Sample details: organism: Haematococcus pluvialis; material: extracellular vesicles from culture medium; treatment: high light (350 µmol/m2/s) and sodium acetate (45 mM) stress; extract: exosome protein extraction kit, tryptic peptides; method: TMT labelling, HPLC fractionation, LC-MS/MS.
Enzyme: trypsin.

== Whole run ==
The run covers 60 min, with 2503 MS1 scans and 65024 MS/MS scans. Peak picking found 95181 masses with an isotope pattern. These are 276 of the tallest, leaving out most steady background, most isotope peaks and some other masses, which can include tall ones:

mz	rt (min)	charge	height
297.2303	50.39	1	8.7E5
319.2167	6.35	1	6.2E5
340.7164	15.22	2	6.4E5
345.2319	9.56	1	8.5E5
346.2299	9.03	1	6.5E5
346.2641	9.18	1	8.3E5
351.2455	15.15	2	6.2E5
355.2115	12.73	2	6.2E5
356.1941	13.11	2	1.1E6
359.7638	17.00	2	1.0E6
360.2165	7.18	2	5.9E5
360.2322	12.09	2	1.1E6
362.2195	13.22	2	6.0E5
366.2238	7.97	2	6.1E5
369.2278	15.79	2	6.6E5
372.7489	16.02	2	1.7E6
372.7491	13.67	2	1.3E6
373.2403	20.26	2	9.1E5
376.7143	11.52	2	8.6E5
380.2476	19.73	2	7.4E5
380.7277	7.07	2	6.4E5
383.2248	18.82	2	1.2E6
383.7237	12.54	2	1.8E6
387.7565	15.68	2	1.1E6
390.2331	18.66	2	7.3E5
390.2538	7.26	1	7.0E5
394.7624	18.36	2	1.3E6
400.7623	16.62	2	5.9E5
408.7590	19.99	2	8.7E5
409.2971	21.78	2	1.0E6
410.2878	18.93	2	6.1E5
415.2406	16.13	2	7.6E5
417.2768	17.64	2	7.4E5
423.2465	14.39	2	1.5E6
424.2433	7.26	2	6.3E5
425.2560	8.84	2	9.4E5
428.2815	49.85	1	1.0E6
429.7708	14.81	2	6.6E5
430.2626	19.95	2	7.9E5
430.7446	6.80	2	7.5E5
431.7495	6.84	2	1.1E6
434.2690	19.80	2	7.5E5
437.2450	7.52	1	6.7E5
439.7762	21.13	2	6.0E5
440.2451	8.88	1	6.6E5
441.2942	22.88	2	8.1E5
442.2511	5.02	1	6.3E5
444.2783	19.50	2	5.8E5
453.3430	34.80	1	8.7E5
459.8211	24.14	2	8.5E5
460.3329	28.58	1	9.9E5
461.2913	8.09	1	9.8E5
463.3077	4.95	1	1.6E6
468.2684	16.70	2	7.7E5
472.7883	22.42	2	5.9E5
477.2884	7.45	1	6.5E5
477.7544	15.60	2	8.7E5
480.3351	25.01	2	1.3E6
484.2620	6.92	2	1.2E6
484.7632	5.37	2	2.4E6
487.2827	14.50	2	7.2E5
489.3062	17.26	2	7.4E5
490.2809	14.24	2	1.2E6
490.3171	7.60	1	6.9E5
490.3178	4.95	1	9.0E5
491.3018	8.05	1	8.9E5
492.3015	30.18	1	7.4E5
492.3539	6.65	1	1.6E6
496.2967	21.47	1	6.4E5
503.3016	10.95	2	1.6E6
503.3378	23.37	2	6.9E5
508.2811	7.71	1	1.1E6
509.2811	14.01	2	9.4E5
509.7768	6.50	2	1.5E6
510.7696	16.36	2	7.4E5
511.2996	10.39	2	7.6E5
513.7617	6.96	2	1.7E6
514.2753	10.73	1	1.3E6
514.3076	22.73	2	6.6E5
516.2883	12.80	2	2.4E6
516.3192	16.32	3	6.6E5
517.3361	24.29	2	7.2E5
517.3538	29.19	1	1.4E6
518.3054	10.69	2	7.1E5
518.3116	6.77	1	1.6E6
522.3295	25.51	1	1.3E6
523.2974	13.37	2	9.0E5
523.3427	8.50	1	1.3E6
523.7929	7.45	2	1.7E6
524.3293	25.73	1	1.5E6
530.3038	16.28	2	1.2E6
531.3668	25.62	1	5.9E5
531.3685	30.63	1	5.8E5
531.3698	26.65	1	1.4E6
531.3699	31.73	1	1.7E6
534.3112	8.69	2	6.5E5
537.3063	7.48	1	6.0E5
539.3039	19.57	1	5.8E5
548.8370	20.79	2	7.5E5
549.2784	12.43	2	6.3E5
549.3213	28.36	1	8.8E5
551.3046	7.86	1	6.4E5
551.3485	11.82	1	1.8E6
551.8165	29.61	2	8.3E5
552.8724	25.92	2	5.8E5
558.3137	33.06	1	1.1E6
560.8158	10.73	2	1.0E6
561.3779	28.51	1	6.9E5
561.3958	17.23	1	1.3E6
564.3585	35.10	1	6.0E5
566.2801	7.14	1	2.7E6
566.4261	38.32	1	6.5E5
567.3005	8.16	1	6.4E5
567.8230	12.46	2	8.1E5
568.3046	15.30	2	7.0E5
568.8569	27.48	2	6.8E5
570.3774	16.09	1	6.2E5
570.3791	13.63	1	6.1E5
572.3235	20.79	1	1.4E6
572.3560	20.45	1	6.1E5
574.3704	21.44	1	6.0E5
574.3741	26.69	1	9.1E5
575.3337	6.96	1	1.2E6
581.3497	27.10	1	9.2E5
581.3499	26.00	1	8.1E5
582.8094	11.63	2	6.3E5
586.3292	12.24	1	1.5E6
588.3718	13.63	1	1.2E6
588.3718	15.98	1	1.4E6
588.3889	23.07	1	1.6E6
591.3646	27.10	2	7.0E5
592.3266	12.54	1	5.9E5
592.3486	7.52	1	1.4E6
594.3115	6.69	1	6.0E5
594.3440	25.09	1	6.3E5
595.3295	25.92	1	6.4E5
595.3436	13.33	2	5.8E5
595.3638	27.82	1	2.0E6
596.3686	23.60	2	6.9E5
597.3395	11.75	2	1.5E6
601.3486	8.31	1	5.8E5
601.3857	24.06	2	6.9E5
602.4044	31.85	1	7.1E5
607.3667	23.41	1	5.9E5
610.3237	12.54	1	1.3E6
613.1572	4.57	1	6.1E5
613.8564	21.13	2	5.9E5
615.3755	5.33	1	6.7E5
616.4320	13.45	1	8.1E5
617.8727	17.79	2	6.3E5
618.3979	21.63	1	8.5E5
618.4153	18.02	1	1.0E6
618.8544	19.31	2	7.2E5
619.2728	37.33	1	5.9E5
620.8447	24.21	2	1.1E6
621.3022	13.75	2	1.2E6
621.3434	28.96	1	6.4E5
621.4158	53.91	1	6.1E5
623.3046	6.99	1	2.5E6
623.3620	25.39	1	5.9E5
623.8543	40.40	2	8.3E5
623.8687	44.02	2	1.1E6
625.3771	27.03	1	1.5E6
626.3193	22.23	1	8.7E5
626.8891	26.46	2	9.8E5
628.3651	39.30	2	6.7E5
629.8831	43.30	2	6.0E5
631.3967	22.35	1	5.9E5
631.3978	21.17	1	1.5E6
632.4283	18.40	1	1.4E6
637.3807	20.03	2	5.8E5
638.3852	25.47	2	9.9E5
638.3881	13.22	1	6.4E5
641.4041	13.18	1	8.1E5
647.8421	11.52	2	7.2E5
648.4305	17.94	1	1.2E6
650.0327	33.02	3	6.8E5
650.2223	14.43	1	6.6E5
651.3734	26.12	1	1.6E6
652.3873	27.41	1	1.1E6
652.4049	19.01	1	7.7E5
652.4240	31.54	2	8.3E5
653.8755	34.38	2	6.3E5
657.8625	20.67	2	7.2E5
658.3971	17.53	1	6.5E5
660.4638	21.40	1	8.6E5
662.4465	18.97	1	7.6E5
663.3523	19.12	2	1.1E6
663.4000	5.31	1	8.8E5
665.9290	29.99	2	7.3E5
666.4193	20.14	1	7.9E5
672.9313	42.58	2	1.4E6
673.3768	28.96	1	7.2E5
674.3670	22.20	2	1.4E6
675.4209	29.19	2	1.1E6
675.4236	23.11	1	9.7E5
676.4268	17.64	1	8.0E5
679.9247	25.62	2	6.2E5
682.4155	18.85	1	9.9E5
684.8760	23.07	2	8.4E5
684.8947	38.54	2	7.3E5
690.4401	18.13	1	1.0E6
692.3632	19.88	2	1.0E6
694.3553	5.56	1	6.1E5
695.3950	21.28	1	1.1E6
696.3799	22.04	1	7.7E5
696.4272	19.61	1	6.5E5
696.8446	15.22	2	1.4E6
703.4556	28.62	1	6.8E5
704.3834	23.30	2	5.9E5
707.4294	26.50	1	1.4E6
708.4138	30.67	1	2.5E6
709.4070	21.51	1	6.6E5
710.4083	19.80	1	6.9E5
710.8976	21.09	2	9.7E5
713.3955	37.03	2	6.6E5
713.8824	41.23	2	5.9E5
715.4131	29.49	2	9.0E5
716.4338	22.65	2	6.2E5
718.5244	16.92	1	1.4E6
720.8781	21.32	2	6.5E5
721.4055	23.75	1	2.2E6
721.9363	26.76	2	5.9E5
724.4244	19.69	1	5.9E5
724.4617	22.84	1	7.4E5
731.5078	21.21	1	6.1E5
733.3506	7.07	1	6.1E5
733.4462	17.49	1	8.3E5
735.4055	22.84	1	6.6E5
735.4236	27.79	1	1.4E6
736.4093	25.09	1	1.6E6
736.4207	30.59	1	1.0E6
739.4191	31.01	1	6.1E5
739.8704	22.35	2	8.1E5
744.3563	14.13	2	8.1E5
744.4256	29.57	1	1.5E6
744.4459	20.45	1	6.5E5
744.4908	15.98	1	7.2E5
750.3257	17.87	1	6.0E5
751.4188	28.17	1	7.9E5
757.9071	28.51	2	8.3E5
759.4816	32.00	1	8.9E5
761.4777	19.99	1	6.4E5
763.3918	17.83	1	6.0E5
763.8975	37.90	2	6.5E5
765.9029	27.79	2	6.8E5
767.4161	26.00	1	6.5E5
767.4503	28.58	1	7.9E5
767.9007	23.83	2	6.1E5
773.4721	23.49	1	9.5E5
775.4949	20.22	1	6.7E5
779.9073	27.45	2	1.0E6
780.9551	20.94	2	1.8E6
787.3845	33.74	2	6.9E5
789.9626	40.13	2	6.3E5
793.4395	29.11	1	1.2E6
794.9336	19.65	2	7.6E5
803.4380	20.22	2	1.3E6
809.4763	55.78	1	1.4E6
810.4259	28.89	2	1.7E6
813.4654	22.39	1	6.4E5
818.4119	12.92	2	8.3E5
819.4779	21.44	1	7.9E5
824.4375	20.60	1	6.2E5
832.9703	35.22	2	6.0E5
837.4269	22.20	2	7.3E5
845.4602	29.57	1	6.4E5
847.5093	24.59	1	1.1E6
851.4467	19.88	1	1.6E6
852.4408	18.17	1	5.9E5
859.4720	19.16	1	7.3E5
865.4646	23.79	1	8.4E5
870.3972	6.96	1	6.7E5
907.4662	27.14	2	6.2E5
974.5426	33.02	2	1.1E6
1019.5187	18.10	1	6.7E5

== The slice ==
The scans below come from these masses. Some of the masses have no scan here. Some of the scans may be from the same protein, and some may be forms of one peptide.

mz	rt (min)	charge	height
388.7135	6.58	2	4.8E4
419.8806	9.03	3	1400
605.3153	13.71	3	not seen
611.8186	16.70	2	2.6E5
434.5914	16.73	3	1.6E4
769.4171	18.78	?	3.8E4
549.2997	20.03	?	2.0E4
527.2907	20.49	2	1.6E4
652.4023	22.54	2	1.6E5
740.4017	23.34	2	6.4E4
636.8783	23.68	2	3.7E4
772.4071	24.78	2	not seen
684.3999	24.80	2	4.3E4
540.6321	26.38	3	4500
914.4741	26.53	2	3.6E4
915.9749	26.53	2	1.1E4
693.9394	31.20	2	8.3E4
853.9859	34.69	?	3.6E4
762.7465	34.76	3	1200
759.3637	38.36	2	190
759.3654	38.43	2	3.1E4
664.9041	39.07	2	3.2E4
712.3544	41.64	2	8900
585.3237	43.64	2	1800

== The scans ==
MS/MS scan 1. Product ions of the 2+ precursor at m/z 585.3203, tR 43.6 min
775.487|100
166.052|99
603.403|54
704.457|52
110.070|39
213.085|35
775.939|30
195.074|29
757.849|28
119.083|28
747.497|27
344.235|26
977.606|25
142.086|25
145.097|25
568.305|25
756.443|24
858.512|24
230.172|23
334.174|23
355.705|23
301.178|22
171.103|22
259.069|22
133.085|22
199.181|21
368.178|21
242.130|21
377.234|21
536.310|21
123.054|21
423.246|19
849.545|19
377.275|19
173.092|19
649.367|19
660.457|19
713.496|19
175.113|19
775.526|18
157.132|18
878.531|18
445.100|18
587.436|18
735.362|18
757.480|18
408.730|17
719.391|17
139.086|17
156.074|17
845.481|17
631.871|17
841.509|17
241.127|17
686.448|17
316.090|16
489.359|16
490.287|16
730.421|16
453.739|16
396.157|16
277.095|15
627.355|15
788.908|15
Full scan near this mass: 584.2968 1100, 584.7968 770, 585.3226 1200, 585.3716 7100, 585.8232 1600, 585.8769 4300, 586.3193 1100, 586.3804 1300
What each peak is: y1 = 166.052 | b1 = 377.234 | b3 = 603.403 | b4 = 704.457 | a5 = 747.497 | b5-H2O = 757.480 | b5 = 775.487
Peptide: [TMT6plex]-FIITATQM[Oxidation]
Reliability: 90%

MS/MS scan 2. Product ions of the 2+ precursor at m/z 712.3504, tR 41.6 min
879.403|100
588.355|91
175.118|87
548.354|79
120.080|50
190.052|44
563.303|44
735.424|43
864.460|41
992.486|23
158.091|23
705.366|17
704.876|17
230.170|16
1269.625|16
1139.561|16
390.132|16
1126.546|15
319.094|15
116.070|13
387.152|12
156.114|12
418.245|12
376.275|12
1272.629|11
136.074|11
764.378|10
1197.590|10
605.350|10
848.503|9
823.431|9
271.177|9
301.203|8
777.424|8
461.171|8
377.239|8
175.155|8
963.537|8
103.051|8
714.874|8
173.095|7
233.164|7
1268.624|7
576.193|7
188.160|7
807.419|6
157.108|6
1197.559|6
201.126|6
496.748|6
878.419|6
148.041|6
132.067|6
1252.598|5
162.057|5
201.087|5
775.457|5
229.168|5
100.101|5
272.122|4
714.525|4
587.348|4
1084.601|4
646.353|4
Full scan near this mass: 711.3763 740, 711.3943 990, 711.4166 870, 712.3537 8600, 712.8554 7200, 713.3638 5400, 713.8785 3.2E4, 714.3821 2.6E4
What each peak is: imm F = 120.080 | a1 = 162.057 | b1 = 190.052 | cleaved tag = 230.170 | int EAA = 272.122 | b2 = 319.094 | y1 = 376.275 | int EAAD = 387.152 | b3 = 390.132 | b4 = 461.171 | b5 = 576.193 | y3 = 588.355 | y4 = 735.424 | y5 = 848.503 | y6 = 963.537
Peptide: [Acetyl]-M[Oxidation]EAADLFPDK[TMT6plex]
Reliability: 99%

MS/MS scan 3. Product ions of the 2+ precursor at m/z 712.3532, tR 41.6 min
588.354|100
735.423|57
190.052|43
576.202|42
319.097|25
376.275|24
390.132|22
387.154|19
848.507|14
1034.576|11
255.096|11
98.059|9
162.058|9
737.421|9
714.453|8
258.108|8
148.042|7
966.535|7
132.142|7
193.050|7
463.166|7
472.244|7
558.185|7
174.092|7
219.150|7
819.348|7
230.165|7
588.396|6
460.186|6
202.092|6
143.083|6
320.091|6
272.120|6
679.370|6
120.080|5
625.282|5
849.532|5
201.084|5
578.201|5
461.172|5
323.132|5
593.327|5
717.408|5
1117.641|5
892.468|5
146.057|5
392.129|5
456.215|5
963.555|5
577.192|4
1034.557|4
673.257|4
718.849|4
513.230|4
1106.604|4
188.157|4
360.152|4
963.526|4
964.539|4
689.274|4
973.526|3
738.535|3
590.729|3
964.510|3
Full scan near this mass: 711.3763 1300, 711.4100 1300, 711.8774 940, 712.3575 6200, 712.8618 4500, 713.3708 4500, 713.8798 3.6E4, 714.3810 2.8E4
Same precursor as scan 2 and at about the same time. The peaks in common include that scan's b3, b4, b5, y1, y3, y4, y5 and y6.
What each peak is: imm F = 120.080 | int AA = 143.083 | a1 = 162.058 | b1 = 190.052 | b2-CH4SO = 255.096 | int AAD = 258.108 | b2 = 319.097 | int FPD = 360.152 | y1 = 376.275 | b3 = 390.132 | b4 = 461.172 | b5-H2O = 558.185 | b5 = 576.202 | y3 = 588.354 | b6-CH4SO = 625.282 | b6 = 689.274 | y4-H2O = 717.408 | y4 = 735.423 | y5 = 848.507 | y6 = 963.526 | y7 = 1034.576
Peptide: [Acetyl]-M[Oxidation]EAADLFPDK[TMT6plex]
Reliability: 99%

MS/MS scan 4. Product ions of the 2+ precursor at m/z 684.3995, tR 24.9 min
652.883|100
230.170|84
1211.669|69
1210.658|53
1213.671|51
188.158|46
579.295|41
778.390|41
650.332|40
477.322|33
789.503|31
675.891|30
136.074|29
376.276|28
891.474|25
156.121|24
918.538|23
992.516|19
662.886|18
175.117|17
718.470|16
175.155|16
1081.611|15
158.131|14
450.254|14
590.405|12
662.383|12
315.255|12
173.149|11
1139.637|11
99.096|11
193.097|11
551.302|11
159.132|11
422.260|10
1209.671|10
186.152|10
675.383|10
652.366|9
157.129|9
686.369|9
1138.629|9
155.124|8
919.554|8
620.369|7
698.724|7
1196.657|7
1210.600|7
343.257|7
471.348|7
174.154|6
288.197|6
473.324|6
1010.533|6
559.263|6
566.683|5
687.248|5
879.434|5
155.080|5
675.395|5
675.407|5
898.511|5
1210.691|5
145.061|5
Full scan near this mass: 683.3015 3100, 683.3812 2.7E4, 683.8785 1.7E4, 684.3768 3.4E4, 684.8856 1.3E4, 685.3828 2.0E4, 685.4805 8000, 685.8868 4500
What each peak is: imm Y = 136.074 | cleaved tag = 230.170 | y1 = 376.276 | a2 = 422.260 | b2 = 450.254 | y2 = 477.322 | a3 = 551.302 | b3 = 579.295 | y3 = 590.405 | b4 = 650.332 | parent-H2O++ = 675.395 | parent-NH3++ = 675.891 | y4 = 718.470 | b5 = 778.390 | y5 = 789.503 | b6 = 891.474 | y6 = 918.538 | b7 = 992.516 | y7 = 1081.611
Peptide: [TMT6plex]-GYEAQLTK[TMT6plex]
Reliability: 99%

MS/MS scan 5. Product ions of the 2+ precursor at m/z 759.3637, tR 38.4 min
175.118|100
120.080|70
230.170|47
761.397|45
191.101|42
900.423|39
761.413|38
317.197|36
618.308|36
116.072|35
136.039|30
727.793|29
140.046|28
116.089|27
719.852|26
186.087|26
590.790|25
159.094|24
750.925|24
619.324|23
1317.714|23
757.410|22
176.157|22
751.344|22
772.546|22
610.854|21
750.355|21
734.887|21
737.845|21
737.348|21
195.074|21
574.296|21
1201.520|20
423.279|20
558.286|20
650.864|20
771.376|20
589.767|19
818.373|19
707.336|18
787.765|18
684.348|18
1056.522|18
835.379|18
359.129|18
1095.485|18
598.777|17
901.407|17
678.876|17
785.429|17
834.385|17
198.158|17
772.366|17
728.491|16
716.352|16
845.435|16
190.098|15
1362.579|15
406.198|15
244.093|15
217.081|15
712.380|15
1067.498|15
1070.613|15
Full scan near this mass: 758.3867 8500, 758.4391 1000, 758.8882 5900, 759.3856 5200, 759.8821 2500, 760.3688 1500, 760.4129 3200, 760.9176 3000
What each peak is: imm F = 120.080 | imm W = 159.094 | y1 = 175.118 | cleaved tag = 230.170 | b1 = 317.197 | b3 = 618.308 | y5 = 684.348 | parent-H2O++ = 750.355 | y6 = 771.376 | b5 = 834.385 | y7 = 900.423 | a7 = 1067.498 | b7 = 1095.485 | y9 = 1201.520
Peptide: [TMT6plex]-SWDESFNTFR
Reliability: 99%

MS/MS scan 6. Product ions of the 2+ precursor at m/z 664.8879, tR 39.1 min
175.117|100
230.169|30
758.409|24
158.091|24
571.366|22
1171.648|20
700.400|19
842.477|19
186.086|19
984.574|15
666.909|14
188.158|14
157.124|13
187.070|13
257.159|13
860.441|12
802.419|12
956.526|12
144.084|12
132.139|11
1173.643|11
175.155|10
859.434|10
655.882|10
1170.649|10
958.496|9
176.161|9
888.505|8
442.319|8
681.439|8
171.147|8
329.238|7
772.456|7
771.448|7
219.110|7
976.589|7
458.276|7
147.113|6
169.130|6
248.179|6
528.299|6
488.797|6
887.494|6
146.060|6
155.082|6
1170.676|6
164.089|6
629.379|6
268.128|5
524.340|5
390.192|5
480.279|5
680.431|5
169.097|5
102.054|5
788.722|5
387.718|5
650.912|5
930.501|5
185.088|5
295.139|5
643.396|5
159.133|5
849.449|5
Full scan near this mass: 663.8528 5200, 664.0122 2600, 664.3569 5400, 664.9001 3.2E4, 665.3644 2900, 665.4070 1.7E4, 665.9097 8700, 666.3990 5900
What each peak is: imm E = 102.054 | y1-NH3 = 158.091 | y1 = 175.117 | cleaved tag = 230.169 | y2-NH3 = 257.159 | b2 = 458.276 | b3 = 571.366 | y6 = 629.379 | parent-H2O++ = 655.882 | b4 = 700.400 | y7 = 758.409 | b5 = 771.448 | b6 = 842.477 | b7 = 956.526 | y9 = 984.574
Peptide: [TMT6plex]-DLLEAANVVR
Reliability: 99%

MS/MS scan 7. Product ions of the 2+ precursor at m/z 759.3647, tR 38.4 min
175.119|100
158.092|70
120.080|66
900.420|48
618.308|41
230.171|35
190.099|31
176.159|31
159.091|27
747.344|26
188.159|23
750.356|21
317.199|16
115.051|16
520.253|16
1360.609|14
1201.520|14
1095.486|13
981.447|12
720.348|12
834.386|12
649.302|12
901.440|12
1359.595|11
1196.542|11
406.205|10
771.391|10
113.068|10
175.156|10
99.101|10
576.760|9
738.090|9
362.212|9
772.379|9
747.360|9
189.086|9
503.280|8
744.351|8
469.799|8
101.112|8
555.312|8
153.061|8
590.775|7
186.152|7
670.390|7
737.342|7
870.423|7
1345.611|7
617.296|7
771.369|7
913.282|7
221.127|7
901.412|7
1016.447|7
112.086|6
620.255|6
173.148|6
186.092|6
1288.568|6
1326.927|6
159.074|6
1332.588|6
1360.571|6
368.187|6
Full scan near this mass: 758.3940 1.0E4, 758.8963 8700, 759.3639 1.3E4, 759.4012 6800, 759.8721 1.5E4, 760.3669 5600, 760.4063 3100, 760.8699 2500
The same precursor as scan 5 and at about the same time. Recurring here: scan 5's b1, b3, b5, b7, y1, y6, y7 and y9.
What each peak is: imm R-NH3 = 112.086 | imm F = 120.080 | y1-NH3 = 158.092 | imm W = 159.091 | y1 = 175.119 | cleaved tag = 230.171 | b1 = 317.199 | y3-NH3 = 406.205 | b2 = 503.280 | y4-NH3 = 520.253 | b3 = 618.308 | b4 = 747.344 | parent-H2O++ = 750.356 | y6 = 771.369 | b5 = 834.386 | y7 = 900.420 | b6 = 981.447 | b7 = 1095.486 | b8 = 1196.542 | y9 = 1201.520
Peptide: [TMT6plex]-SWDESFNTFR
Reliability: 99%

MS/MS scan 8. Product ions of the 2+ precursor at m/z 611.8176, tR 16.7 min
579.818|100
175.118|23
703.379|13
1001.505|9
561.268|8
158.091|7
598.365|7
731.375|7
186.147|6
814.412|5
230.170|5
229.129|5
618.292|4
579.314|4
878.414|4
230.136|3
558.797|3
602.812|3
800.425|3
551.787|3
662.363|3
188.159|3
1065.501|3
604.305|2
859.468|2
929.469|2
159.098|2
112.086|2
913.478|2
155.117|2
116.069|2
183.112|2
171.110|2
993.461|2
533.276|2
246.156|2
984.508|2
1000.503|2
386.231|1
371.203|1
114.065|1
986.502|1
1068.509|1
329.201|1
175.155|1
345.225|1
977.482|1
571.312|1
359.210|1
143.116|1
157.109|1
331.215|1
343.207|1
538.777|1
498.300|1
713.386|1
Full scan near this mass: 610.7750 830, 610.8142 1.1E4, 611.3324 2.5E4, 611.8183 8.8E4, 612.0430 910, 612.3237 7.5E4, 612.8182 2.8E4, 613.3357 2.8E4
What each peak is: imm R-NH3 = 112.086 | y1-H2O = 157.109 | y1-NH3 = 158.091 | y1 = 175.118 | y2-NH3 = 229.129 | cleaved tag = 230.170 | y2 = 246.156 | a1 = 331.215 | y3 = 345.225 | b1 = 359.210 | a3 = 533.276 | b3 = 561.268 | parent-CH4SO++ = 579.818 | y6-CH4SO = 598.365 | parent-H2O++ = 602.812 | b4 = 618.292 | y6 = 662.363 | a5 = 703.379 | b5 = 731.375 | y8-CH4SO = 800.425 | b6-CH4SO = 814.412 | b6 = 878.414 | b7-CH4SO = 913.478 | b7 = 977.482
Peptide: [TMT6plex]-ESDGIM[Oxidation]VAR
Reliability: 99%

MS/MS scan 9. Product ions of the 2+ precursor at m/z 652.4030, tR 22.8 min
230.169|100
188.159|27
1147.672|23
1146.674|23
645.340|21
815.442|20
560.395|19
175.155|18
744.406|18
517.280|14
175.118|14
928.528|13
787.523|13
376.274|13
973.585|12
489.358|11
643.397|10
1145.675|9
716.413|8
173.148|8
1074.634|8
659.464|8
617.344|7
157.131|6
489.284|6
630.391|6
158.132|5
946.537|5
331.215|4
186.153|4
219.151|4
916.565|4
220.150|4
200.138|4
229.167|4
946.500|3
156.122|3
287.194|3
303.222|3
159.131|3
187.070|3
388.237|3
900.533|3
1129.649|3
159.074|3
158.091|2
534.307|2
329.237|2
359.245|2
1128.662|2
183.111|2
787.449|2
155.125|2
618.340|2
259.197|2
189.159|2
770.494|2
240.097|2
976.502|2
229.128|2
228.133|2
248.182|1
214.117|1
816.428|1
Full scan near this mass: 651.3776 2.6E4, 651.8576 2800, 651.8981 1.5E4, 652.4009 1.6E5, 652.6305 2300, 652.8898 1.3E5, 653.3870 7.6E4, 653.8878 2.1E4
What each peak is: cleaved tag = 230.169 | a1 = 303.222 | b1 = 331.215 | y1-NH3 = 359.245 | y1 = 376.274 | b2 = 388.237 | a3 = 489.284 | y2 = 489.358 | b3 = 517.280 | y3 = 560.395 | a4 = 617.344 | parent-H2O++ = 643.397 | b4 = 645.340 | y4 = 659.464 | a5 = 716.413 | b5 = 744.406 | y5-NH3 = 770.494 | a6 = 787.449 | y5 = 787.523 | b6 = 815.442 | a7 = 900.533 | y6 = 916.565 | b7 = 928.528 | y7 = 973.585
Peptide: [TMT6plex]-TGEQVAIK[TMT6plex]
Reliability: 99%

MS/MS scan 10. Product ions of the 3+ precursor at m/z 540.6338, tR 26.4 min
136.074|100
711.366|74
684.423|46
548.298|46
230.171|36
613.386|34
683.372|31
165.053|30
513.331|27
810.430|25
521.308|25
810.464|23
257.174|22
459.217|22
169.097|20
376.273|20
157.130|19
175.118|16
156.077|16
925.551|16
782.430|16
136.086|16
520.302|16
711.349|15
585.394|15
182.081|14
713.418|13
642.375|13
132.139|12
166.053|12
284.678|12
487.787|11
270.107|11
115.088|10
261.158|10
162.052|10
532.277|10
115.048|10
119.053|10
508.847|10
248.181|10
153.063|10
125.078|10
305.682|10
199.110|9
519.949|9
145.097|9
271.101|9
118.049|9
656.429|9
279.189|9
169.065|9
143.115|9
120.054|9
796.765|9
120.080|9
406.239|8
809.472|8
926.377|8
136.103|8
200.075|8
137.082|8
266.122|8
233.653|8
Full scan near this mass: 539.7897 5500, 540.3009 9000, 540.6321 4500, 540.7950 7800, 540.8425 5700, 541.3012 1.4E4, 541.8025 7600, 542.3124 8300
What each peak is: imm F = 120.080 | imm Y = 136.074 | cleaved tag = 230.171 | y2++ = 257.174 | y1 = 376.273 | y2 = 513.331 | a3 = 520.302 | b3 = 548.298 | y3 = 642.375 | a4 = 683.372 | b4 = 711.366 | y4 = 713.418 | b5 = 810.430 | y5 = 810.464
Peptide: [TMT6plex]-NGFYVPAEHK[TMT6plex]
Reliability: 99%

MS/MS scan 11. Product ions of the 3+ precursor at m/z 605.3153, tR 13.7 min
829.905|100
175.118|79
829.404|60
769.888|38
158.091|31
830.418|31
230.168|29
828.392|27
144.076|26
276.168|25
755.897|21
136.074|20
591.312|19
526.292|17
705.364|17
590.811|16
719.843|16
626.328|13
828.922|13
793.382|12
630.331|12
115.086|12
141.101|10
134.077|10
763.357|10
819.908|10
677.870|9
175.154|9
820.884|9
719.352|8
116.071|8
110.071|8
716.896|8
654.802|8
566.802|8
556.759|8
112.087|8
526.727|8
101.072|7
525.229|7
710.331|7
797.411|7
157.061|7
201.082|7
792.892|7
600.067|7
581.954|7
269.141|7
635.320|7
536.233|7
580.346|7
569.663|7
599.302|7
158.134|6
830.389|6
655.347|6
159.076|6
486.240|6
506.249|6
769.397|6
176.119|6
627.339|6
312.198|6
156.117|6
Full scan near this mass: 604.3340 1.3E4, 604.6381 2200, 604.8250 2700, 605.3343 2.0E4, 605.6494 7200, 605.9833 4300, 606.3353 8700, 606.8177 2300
What each peak is: imm R-NH3 = 112.087 | imm Y = 136.074 | y1-NH3 = 158.091 | y1 = 175.118 | y1 M+1 = 176.119 | cleaved tag = 230.168 | y2 = 276.168 | b5++ = 526.292 | b6++ = 590.811 | b6++ M+1 = 591.312 | parent-H2O+++ = 599.302 | b7++ = 626.328 | b9++ = 705.364 | y11-H2O++ = 719.352 | y11-NH3++ = 719.843 | y7 = 763.357 | b10++ = 769.888
Peptide: [TMT6plex]-EGYK[TMT6plex]DEATGETR
Reliability: 98%

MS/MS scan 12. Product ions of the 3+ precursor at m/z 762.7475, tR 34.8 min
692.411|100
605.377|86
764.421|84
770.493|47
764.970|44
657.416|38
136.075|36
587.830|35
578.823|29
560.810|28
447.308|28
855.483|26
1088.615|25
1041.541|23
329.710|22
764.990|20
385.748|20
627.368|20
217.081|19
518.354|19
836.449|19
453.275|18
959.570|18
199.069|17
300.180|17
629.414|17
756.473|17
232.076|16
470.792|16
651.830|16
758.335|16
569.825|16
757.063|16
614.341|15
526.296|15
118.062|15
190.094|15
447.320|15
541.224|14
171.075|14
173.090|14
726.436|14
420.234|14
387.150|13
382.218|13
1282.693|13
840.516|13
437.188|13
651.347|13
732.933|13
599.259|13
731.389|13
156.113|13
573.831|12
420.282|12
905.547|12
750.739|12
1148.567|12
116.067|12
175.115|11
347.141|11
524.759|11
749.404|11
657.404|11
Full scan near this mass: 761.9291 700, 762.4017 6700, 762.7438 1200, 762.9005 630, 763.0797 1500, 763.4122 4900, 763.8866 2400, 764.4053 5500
What each peak is: imm Y = 136.075 | y2 = 447.308 | y3 = 518.354 | y4 = 605.377 | a5 = 629.414 | b5 = 657.416 | y5 = 692.411 | parent-NH3+++ = 757.063 | b6 = 770.493 | y6 = 855.483 | y8 = 1041.541
Peptide: [TMT6plex]-LGGTVISTESAGEYSSAAK[TMT6plex]
Reliability: 90%

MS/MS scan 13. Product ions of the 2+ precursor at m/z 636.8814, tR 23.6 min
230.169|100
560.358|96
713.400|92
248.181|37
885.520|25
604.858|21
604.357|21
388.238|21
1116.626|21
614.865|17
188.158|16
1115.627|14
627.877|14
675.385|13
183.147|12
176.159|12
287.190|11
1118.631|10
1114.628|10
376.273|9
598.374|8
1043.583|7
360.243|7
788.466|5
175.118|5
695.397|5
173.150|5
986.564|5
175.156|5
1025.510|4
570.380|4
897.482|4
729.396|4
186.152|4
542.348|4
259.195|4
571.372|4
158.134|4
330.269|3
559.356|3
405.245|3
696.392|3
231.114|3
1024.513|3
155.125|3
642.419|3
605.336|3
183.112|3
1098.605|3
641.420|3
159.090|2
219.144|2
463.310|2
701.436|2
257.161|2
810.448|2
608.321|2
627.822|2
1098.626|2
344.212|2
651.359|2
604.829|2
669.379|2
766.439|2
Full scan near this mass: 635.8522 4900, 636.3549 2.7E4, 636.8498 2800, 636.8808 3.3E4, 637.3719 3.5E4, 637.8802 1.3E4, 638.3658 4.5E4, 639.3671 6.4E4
What each peak is: cleaved tag = 230.169 | a1 = 259.195 | b1 = 287.190 | a2 = 360.243 | y1 = 376.273 | b2 = 388.238 | y2 = 463.310 | y3-H2O = 542.348 | y3 = 560.358 | a4 = 570.380 | b4 = 598.374 | parent-H2O++ = 627.877 | y4 = 675.385 | b5 = 713.400 | y5 = 788.466 | b6 = 810.448 | y6 = 885.520 | b7 = 897.482 | y7 = 986.564
Peptide: [TMT6plex]-GTPLDPSK[TMT6plex]
Reliability: 99%

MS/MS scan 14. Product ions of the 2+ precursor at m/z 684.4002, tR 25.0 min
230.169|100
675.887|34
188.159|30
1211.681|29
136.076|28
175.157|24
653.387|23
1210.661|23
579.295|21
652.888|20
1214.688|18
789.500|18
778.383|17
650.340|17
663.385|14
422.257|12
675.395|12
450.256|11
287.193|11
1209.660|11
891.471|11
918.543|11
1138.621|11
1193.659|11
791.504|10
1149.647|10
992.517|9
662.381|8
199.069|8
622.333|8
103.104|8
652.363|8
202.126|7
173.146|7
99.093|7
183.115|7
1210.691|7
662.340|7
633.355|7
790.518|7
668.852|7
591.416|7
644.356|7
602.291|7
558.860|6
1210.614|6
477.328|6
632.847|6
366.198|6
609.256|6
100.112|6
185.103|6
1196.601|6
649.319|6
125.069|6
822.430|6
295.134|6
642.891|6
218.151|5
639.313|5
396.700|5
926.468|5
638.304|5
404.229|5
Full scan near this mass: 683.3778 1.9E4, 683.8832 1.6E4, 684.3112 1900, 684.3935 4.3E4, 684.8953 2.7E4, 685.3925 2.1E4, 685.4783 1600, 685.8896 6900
Same precursor as scan 4 and at about the same time. Shared peaks include scan 4's b3, b4, b5, b6, b7, y2, y5 and y6.
What each peak is: imm Y = 136.076 | cleaved tag = 230.169 | b1 = 287.193 | a2 = 422.257 | b2 = 450.256 | y2 = 477.328 | b3 = 579.295 | a4 = 622.333 | b4 = 650.340 | parent-H2O++ = 675.395 | parent-NH3++ = 675.887 | b5 = 778.383 | y5 = 789.500 | b6 = 891.471 | y6 = 918.543 | b7 = 992.517
Peptide: [TMT6plex]-GYEAQLTK[TMT6plex]
Reliability: 99%

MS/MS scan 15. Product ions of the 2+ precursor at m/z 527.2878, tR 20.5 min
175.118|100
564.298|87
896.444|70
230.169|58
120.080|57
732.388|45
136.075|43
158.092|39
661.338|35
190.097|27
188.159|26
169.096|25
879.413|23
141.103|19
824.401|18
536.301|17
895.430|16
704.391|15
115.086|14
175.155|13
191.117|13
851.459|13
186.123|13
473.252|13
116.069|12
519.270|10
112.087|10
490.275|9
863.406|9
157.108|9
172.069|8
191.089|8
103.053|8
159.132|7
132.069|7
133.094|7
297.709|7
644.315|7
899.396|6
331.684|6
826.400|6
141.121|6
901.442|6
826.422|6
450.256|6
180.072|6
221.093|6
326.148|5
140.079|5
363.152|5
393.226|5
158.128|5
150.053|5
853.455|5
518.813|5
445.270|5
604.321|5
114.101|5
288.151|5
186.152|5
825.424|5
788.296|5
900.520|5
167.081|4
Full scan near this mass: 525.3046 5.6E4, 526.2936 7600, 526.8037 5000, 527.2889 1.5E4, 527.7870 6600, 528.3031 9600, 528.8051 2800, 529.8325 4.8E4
What each peak is: imm R-NH3 = 112.087 | imm F = 120.080 | imm Y = 136.075 | int PA-CO = 141.103 | y1-H2O = 157.108 | y1-NH3 = 158.092 | int PA = 169.096 | int GN = 172.069 | y1 = 175.118 | cleaved tag = 230.169 | b1 = 393.226 | b2 = 450.256 | y4-NH3 = 473.252 | y4 = 490.275 | a3 = 536.301 | b3 = 564.298 | y5 = 604.321 | b4-NH3 = 644.315 | b4 = 661.338 | a5 = 704.391 | b5 = 732.388
Peptide: [TMT6plex]-YGNPAFR
Reliability: 80%
Alternative assignments: other (20%)

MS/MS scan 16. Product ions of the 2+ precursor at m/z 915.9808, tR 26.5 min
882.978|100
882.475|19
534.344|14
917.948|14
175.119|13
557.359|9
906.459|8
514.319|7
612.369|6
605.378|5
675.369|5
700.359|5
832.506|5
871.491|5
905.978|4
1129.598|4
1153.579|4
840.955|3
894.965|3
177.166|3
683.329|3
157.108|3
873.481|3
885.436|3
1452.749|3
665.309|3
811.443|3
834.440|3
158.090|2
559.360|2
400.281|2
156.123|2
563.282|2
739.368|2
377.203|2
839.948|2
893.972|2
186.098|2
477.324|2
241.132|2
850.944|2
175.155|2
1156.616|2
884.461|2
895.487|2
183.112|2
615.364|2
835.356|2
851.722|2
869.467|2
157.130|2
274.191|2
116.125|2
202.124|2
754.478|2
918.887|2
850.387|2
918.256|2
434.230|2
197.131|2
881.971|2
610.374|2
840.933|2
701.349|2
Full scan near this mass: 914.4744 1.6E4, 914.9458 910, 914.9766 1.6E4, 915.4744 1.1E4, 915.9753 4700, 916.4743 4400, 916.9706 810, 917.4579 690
What each peak is: y1-H2O = 157.108 | y1-NH3 = 158.090 | y1 = 175.119 | y2 = 274.191 | b1 = 377.203 | b2 = 434.230 | b4 = 675.369 | y6-NH3 = 683.329 | y6 = 700.359 | b6 = 871.491 | parent-CH4SO++ = 882.475 | parent-CH4SO++ M+1 = 882.978 | parent-NH3++ = 905.978 | y10 = 1153.579
Peptide: [TMT6plex]-M[Oxidation]GQLPVQEPAEEVR picked at isotope +3
Reliability: 85%
Alternative assignments: other (15%)

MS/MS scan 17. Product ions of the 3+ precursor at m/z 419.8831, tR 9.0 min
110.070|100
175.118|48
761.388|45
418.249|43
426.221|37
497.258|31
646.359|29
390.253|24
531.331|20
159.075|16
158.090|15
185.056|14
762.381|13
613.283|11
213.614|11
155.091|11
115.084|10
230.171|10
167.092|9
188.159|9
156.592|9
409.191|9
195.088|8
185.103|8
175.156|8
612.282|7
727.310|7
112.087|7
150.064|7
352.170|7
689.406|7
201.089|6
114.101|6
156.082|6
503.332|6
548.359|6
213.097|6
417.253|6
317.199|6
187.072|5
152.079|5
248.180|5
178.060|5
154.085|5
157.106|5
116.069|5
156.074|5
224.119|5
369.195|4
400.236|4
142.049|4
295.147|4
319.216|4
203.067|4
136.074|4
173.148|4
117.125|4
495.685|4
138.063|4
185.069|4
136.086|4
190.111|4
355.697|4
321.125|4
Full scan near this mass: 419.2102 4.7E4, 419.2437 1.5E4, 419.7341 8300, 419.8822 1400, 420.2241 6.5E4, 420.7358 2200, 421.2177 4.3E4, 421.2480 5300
What each peak is: imm H = 110.070 | imm R-NH3 = 112.087 | y2++ = 156.592 | y1-NH3 = 158.090 | int DA-CO = 159.075 | int GH-CO = 167.092 | y1 = 175.118 | y3++ = 185.103 | int DA = 187.072 | int GH = 195.088 | y4++ = 213.614 | cleaved tag = 230.171 | y2-NH3 = 295.147 | b1 = 317.199 | y3-NH3 = 352.170 | y3 = 369.195 | a2 = 390.253 | b2-H2O = 400.236 | y4-NH3 = 409.191 | b2 = 418.249 | y4 = 426.221 | y5 = 497.258 | a3 = 503.332 | b3 = 531.331 | y6 = 612.282 | b4 = 646.359 | y7 = 727.310 | b5 = 761.388
Peptide: [TMT6plex]-STLDDAGGHR
Reliability: 99%

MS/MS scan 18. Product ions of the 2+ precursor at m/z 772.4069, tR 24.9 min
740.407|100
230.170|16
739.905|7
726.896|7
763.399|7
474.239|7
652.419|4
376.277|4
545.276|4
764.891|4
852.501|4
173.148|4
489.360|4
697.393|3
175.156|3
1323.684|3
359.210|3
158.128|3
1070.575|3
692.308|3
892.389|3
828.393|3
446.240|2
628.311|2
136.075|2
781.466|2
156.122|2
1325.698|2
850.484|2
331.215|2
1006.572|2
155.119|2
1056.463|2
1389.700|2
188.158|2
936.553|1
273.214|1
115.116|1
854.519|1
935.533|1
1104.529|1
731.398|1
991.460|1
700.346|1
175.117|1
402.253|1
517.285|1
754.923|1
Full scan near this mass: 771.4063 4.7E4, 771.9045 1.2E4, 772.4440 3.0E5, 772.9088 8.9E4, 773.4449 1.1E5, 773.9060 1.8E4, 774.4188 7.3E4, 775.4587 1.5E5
What each peak is: imm Y = 136.075 | cleaved tag = 230.170 | a1 = 331.215 | b1 = 359.210 | y1 = 376.277 | a2 = 446.240 | b2 = 474.239 | y2 = 489.360 | a3 = 517.285 | b3 = 545.276 | b4-CH4SO = 628.311 | y3 = 652.419 | b4 = 692.308 | parent-CH4SO++ = 740.407 | parent-H2O++ = 763.399 | y4 = 781.466 | b6-CH4SO = 828.393 | y5 = 852.501 | b6 = 892.389 | y6-CH4SO = 935.533 | b7-CH4SO = 991.460 | y7-CH4SO = 1006.572 | y7 = 1070.575
Peptide: [TMT6plex]-EDAM[Oxidation]AEYIK[TMT6plex]
Reliability: 99%

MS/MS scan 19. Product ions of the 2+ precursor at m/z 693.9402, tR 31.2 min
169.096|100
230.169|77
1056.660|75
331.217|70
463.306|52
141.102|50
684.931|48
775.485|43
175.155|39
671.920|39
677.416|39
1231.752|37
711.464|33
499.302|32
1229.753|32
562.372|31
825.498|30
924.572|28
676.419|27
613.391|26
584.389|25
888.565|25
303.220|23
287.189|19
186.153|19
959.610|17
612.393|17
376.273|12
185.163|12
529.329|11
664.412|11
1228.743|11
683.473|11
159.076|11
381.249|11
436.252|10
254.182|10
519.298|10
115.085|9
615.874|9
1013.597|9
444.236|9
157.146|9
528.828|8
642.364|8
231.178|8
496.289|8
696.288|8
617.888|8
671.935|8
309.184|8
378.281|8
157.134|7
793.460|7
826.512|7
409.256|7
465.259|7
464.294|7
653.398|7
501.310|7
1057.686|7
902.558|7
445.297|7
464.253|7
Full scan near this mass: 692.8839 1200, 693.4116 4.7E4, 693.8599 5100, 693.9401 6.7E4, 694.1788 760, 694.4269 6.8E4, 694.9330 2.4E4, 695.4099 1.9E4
What each peak is: int PA-CO = 141.102 | int PA = 169.096 | cleaved tag = 230.169 | a1 = 303.220 | b1 = 331.217 | y1 = 376.273 | int PAIV = 381.249 | y2-H2O = 445.297 | y2 = 463.306 | b3 = 499.302 | y8++ = 528.828 | y8++ M+1 = 529.329 | y3 = 562.372 | b4 = 612.393 | y4 = 676.419 | parent-H2O++ = 684.931 | b5 = 711.464 | y5 = 775.485 | b6 = 825.498 | y6 = 888.565 | b7 = 924.572 | y7 = 959.610 | y8 = 1056.660
Peptide: [TMT6plex]-TPAIVNVSK[TMT6plex]
Reliability: 99%

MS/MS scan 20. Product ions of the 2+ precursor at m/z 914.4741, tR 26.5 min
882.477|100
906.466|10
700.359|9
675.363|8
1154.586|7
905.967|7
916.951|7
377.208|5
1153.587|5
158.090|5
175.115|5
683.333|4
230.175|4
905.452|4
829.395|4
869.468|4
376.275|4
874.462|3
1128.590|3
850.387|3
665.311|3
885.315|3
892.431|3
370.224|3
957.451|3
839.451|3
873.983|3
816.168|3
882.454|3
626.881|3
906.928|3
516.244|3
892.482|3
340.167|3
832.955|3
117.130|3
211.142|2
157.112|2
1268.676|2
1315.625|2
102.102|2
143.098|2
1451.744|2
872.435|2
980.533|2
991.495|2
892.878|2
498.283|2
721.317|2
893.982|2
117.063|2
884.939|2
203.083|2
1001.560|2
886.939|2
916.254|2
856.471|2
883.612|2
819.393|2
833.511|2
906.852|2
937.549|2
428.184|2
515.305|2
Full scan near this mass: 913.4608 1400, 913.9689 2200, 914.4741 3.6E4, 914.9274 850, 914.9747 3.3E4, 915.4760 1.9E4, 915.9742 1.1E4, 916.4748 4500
What each peak is: y1-NH3 = 158.090 | b2-CH4SO = 370.224 | b1 = 377.208 | b3-CH4SO = 498.283 | b4 = 675.363 | y6-NH3 = 683.333 | y6 = 700.359 | y7 = 829.395 | parent-CH4SO++ = 882.477 | parent-NH3++ = 905.967 | parent-NH3++ M+1 = 906.466 | y8 = 957.451 | b8 = 1128.590 | y10 = 1153.587 | y10 M+1 = 1154.586 | y13 = 1451.744
Peptide: [TMT6plex]-M[Oxidation]GQLPVQEPAEEVR
Reliability: 90%

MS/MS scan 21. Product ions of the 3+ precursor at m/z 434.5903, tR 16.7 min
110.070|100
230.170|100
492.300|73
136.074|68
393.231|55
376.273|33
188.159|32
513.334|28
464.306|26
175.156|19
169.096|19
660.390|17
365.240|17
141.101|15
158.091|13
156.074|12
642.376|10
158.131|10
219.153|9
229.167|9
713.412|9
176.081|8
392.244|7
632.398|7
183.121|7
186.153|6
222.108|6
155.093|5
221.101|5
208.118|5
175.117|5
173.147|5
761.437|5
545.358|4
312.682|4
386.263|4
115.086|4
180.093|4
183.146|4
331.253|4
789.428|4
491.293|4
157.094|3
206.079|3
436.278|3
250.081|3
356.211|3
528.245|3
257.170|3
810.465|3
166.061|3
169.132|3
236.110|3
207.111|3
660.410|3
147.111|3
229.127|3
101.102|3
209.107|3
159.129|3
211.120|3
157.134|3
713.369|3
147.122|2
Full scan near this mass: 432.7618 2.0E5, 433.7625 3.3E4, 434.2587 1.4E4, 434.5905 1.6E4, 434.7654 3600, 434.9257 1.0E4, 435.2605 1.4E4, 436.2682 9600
Relative to scan 10, this peptide measures about 318.13 Da lighter. Recurring here: that scan's y1, y2, y2++, y3, y4 and y5. Moved by the same mass: scan 10's b4 to 393.231 (b1 here), b5 to 492.300 (b2 here).
What each peak is: imm H = 110.070 | imm Y = 136.074 | int PA-CO = 141.101 | int PA = 169.096 | cleaved tag = 230.170 | y2++ = 257.170 | y3-H2O++ = 312.682 | a1 = 365.240 | y1 = 376.273 | b1 = 393.231 | a2 = 464.306 | b2 = 492.300 | y2 = 513.334 | a4 = 632.398 | y3 = 642.376 | b4 = 660.390 | y4 = 713.412 | a5 = 761.437 | b5 = 789.428 | y5 = 810.465
Peptide: [TMT6plex]-YVPAEHK[TMT6plex]
Reliability: 99%

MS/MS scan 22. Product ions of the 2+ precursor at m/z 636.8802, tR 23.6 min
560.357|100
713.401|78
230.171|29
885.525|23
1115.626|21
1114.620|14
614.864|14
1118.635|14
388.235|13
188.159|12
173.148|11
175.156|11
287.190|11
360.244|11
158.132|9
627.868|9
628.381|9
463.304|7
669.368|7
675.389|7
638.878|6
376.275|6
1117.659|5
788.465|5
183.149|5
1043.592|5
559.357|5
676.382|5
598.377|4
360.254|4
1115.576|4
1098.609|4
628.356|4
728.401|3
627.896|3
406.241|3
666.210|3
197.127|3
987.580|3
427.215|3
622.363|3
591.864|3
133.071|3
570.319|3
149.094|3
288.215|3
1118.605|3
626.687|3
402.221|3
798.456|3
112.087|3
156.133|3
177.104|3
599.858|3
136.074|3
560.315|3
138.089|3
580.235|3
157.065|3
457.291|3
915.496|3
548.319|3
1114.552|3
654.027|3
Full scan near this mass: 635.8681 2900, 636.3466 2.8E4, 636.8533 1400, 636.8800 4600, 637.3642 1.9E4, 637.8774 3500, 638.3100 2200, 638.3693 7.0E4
The same precursor as scan 13 and at about the same time. The peaks in common include scan 13's b4, b5, y1, y2, y3, y4, y5 and y6.
What each peak is: cleaved tag = 230.171 | b1 = 287.190 | a2 = 360.244 | y1 = 376.275 | b2 = 388.235 | int TPLD = 427.215 | a3 = 457.291 | y2 = 463.304 | y3 = 560.357 | b4 = 598.377 | parent-H2O++ = 627.868 | y4 = 675.389 | b5 = 713.401 | y5 = 788.465 | y6 = 885.525
Peptide: [TMT6plex]-GTPLDPSK[TMT6plex]
Reliability: 99%

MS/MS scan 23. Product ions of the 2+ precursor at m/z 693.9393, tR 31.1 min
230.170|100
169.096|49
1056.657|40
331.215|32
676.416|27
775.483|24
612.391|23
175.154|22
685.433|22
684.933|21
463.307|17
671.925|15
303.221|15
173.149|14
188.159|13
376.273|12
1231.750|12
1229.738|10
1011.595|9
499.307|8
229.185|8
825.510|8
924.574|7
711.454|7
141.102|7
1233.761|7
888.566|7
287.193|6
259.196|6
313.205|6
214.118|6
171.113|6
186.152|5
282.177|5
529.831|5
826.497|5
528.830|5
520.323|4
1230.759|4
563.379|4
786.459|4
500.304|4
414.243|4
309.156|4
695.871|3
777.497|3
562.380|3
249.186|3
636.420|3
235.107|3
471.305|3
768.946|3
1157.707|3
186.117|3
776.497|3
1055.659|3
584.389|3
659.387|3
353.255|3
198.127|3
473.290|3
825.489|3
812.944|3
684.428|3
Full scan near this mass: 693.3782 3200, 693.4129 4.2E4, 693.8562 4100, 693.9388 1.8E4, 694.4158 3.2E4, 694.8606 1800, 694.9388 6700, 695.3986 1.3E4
The same precursor as scan 19 and at about the same time. Shared peaks include scan 19's y1, y2, y3, y4, y5, y6, y8 and y8++.
What each peak is: int PA-CO = 141.102 | int PA = 169.096 | int VN = 214.118 | cleaved tag = 230.170 | int PAI = 282.177 | a1 = 303.221 | b1 = 331.215 | y1 = 376.273 | y2 = 463.307 | a3 = 471.305 | b3 = 499.307 | y8-NH3++ = 520.323 | y8++ = 528.830 | y3 = 562.380 | b4 = 612.391 | y4-NH3 = 659.387 | y4 = 676.416 | parent-H2O++ = 684.933 | parent-NH3++ = 685.433 | b5 = 711.454 | y5 = 775.483 | b6 = 825.510 | y6 = 888.566 | b7 = 924.574 | b8 = 1011.595 | y8 = 1056.657
Peptide: [TMT6plex]-TPAIVNVSK[TMT6plex]
Reliability: 99%

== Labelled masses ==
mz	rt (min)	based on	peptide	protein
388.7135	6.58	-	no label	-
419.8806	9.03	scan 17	[TMT6plex]-STLDDAGGHR	Pyruvate kinase (A0A699YWI6)
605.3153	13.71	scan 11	[TMT6plex]-EGYK[TMT6plex]DEATGETR	Pyruvate kinase (A0A699YWI6)
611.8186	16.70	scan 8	[TMT6plex]-ESDGIM[Oxidation]VAR	Pyruvate kinase (A0A699YWI6)
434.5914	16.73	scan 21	[TMT6plex]-YVPAEHK[TMT6plex]	60S ribosomal protein L7 (A0A699ZGY1)
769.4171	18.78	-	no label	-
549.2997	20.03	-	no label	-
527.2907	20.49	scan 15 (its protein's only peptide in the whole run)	[TMT6plex]-YGNPAFR (uncertain)	peptidylprolyl isomerase (A0A699ZAM4), if the peptide is right (rests on one peptide)
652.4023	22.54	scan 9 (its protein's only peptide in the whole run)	[TMT6plex]-TGEQVAIK[TMT6plex]	Protein kinase domain-containing protein (A0A699YHD6) (rests on one peptide)
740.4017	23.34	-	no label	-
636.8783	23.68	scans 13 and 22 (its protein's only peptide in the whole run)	[TMT6plex]-GTPLDPSK[TMT6plex]	NADH:ubiquinone oxidoreductase intermediate-associated protein 30 domain-containing protein (A0A699ZKC3) (rests on one peptide)
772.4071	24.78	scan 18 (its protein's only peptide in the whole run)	[TMT6plex]-EDAM[Oxidation]AEYIK[TMT6plex]	ACB domain-containing protein (A0A699YHD3) (rests on one peptide)
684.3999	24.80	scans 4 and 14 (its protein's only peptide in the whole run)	[TMT6plex]-GYEAQLTK[TMT6plex]	Uncharacterized protein (A0A6A0A0Z5) (rests on one peptide)
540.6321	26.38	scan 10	[TMT6plex]-NGFYVPAEHK[TMT6plex]	60S ribosomal protein L7 (A0A699ZGY1)
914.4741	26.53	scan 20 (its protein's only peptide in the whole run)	[TMT6plex]-M[Oxidation]GQLPVQEPAEEVR	Dynein axonemal assembly factor 5 TPR repeats domain-containing protein (A0A699YLS4) (rests on one peptide)
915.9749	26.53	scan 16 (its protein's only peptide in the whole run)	[TMT6plex]-M[Oxidation]GQLPVQEPAEEVR picked at isotope +3	Dynein axonemal assembly factor 5 TPR repeats domain-containing protein (A0A699YLS4) (rests on one peptide)
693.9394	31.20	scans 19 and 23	[TMT6plex]-TPAIVNVSK[TMT6plex]	Uncharacterized protein (A0A699Y687)
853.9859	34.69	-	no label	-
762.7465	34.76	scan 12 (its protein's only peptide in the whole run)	[TMT6plex]-LGGTVISTESAGEYSSAAK[TMT6plex]	Aspartate/ornithine carbamoyltransferase carbamoyl-P binding domain-containing protein (A0A699YRL2) (rests on one peptide)
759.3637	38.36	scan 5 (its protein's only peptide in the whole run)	[TMT6plex]-SWDESFNTFR	Glutaredoxin domain-containing protein (A0A699ZZE0) (rests on one peptide)
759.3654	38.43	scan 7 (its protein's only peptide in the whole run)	[TMT6plex]-SWDESFNTFR	Glutaredoxin domain-containing protein (A0A699ZZE0) (rests on one peptide)
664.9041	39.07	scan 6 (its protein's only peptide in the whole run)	[TMT6plex]-DLLEAANVVR	RNA helicase (A0A6A0A158) (rests on one peptide)
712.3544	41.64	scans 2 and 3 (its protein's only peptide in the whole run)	[Acetyl]-M[Oxidation]EAADLFPDK[TMT6plex]	Beta-glucosidase (A0A699ZZT9) (rests on one peptide)
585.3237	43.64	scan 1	[TMT6plex]-FIITATQM[Oxidation]	Pyruvate kinase (A0A699YWI6)

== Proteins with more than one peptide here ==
- Scans 1, 8, 11 and 17: 4 peptides of Pyruvate kinase (HaLaN_06265, A0A699YWI6, Haematococcus lacustris). These scans cover residues 64-75, 750-759, 781-789 and 818-825 of its 1401 residues.
- Scans 10 and 21: 2 peptides of 60S ribosomal protein L7 (HaLaN_10989, A0A699ZGY1, Haematococcus lacustris). These scans cover residues 87-96 of its 256 residues.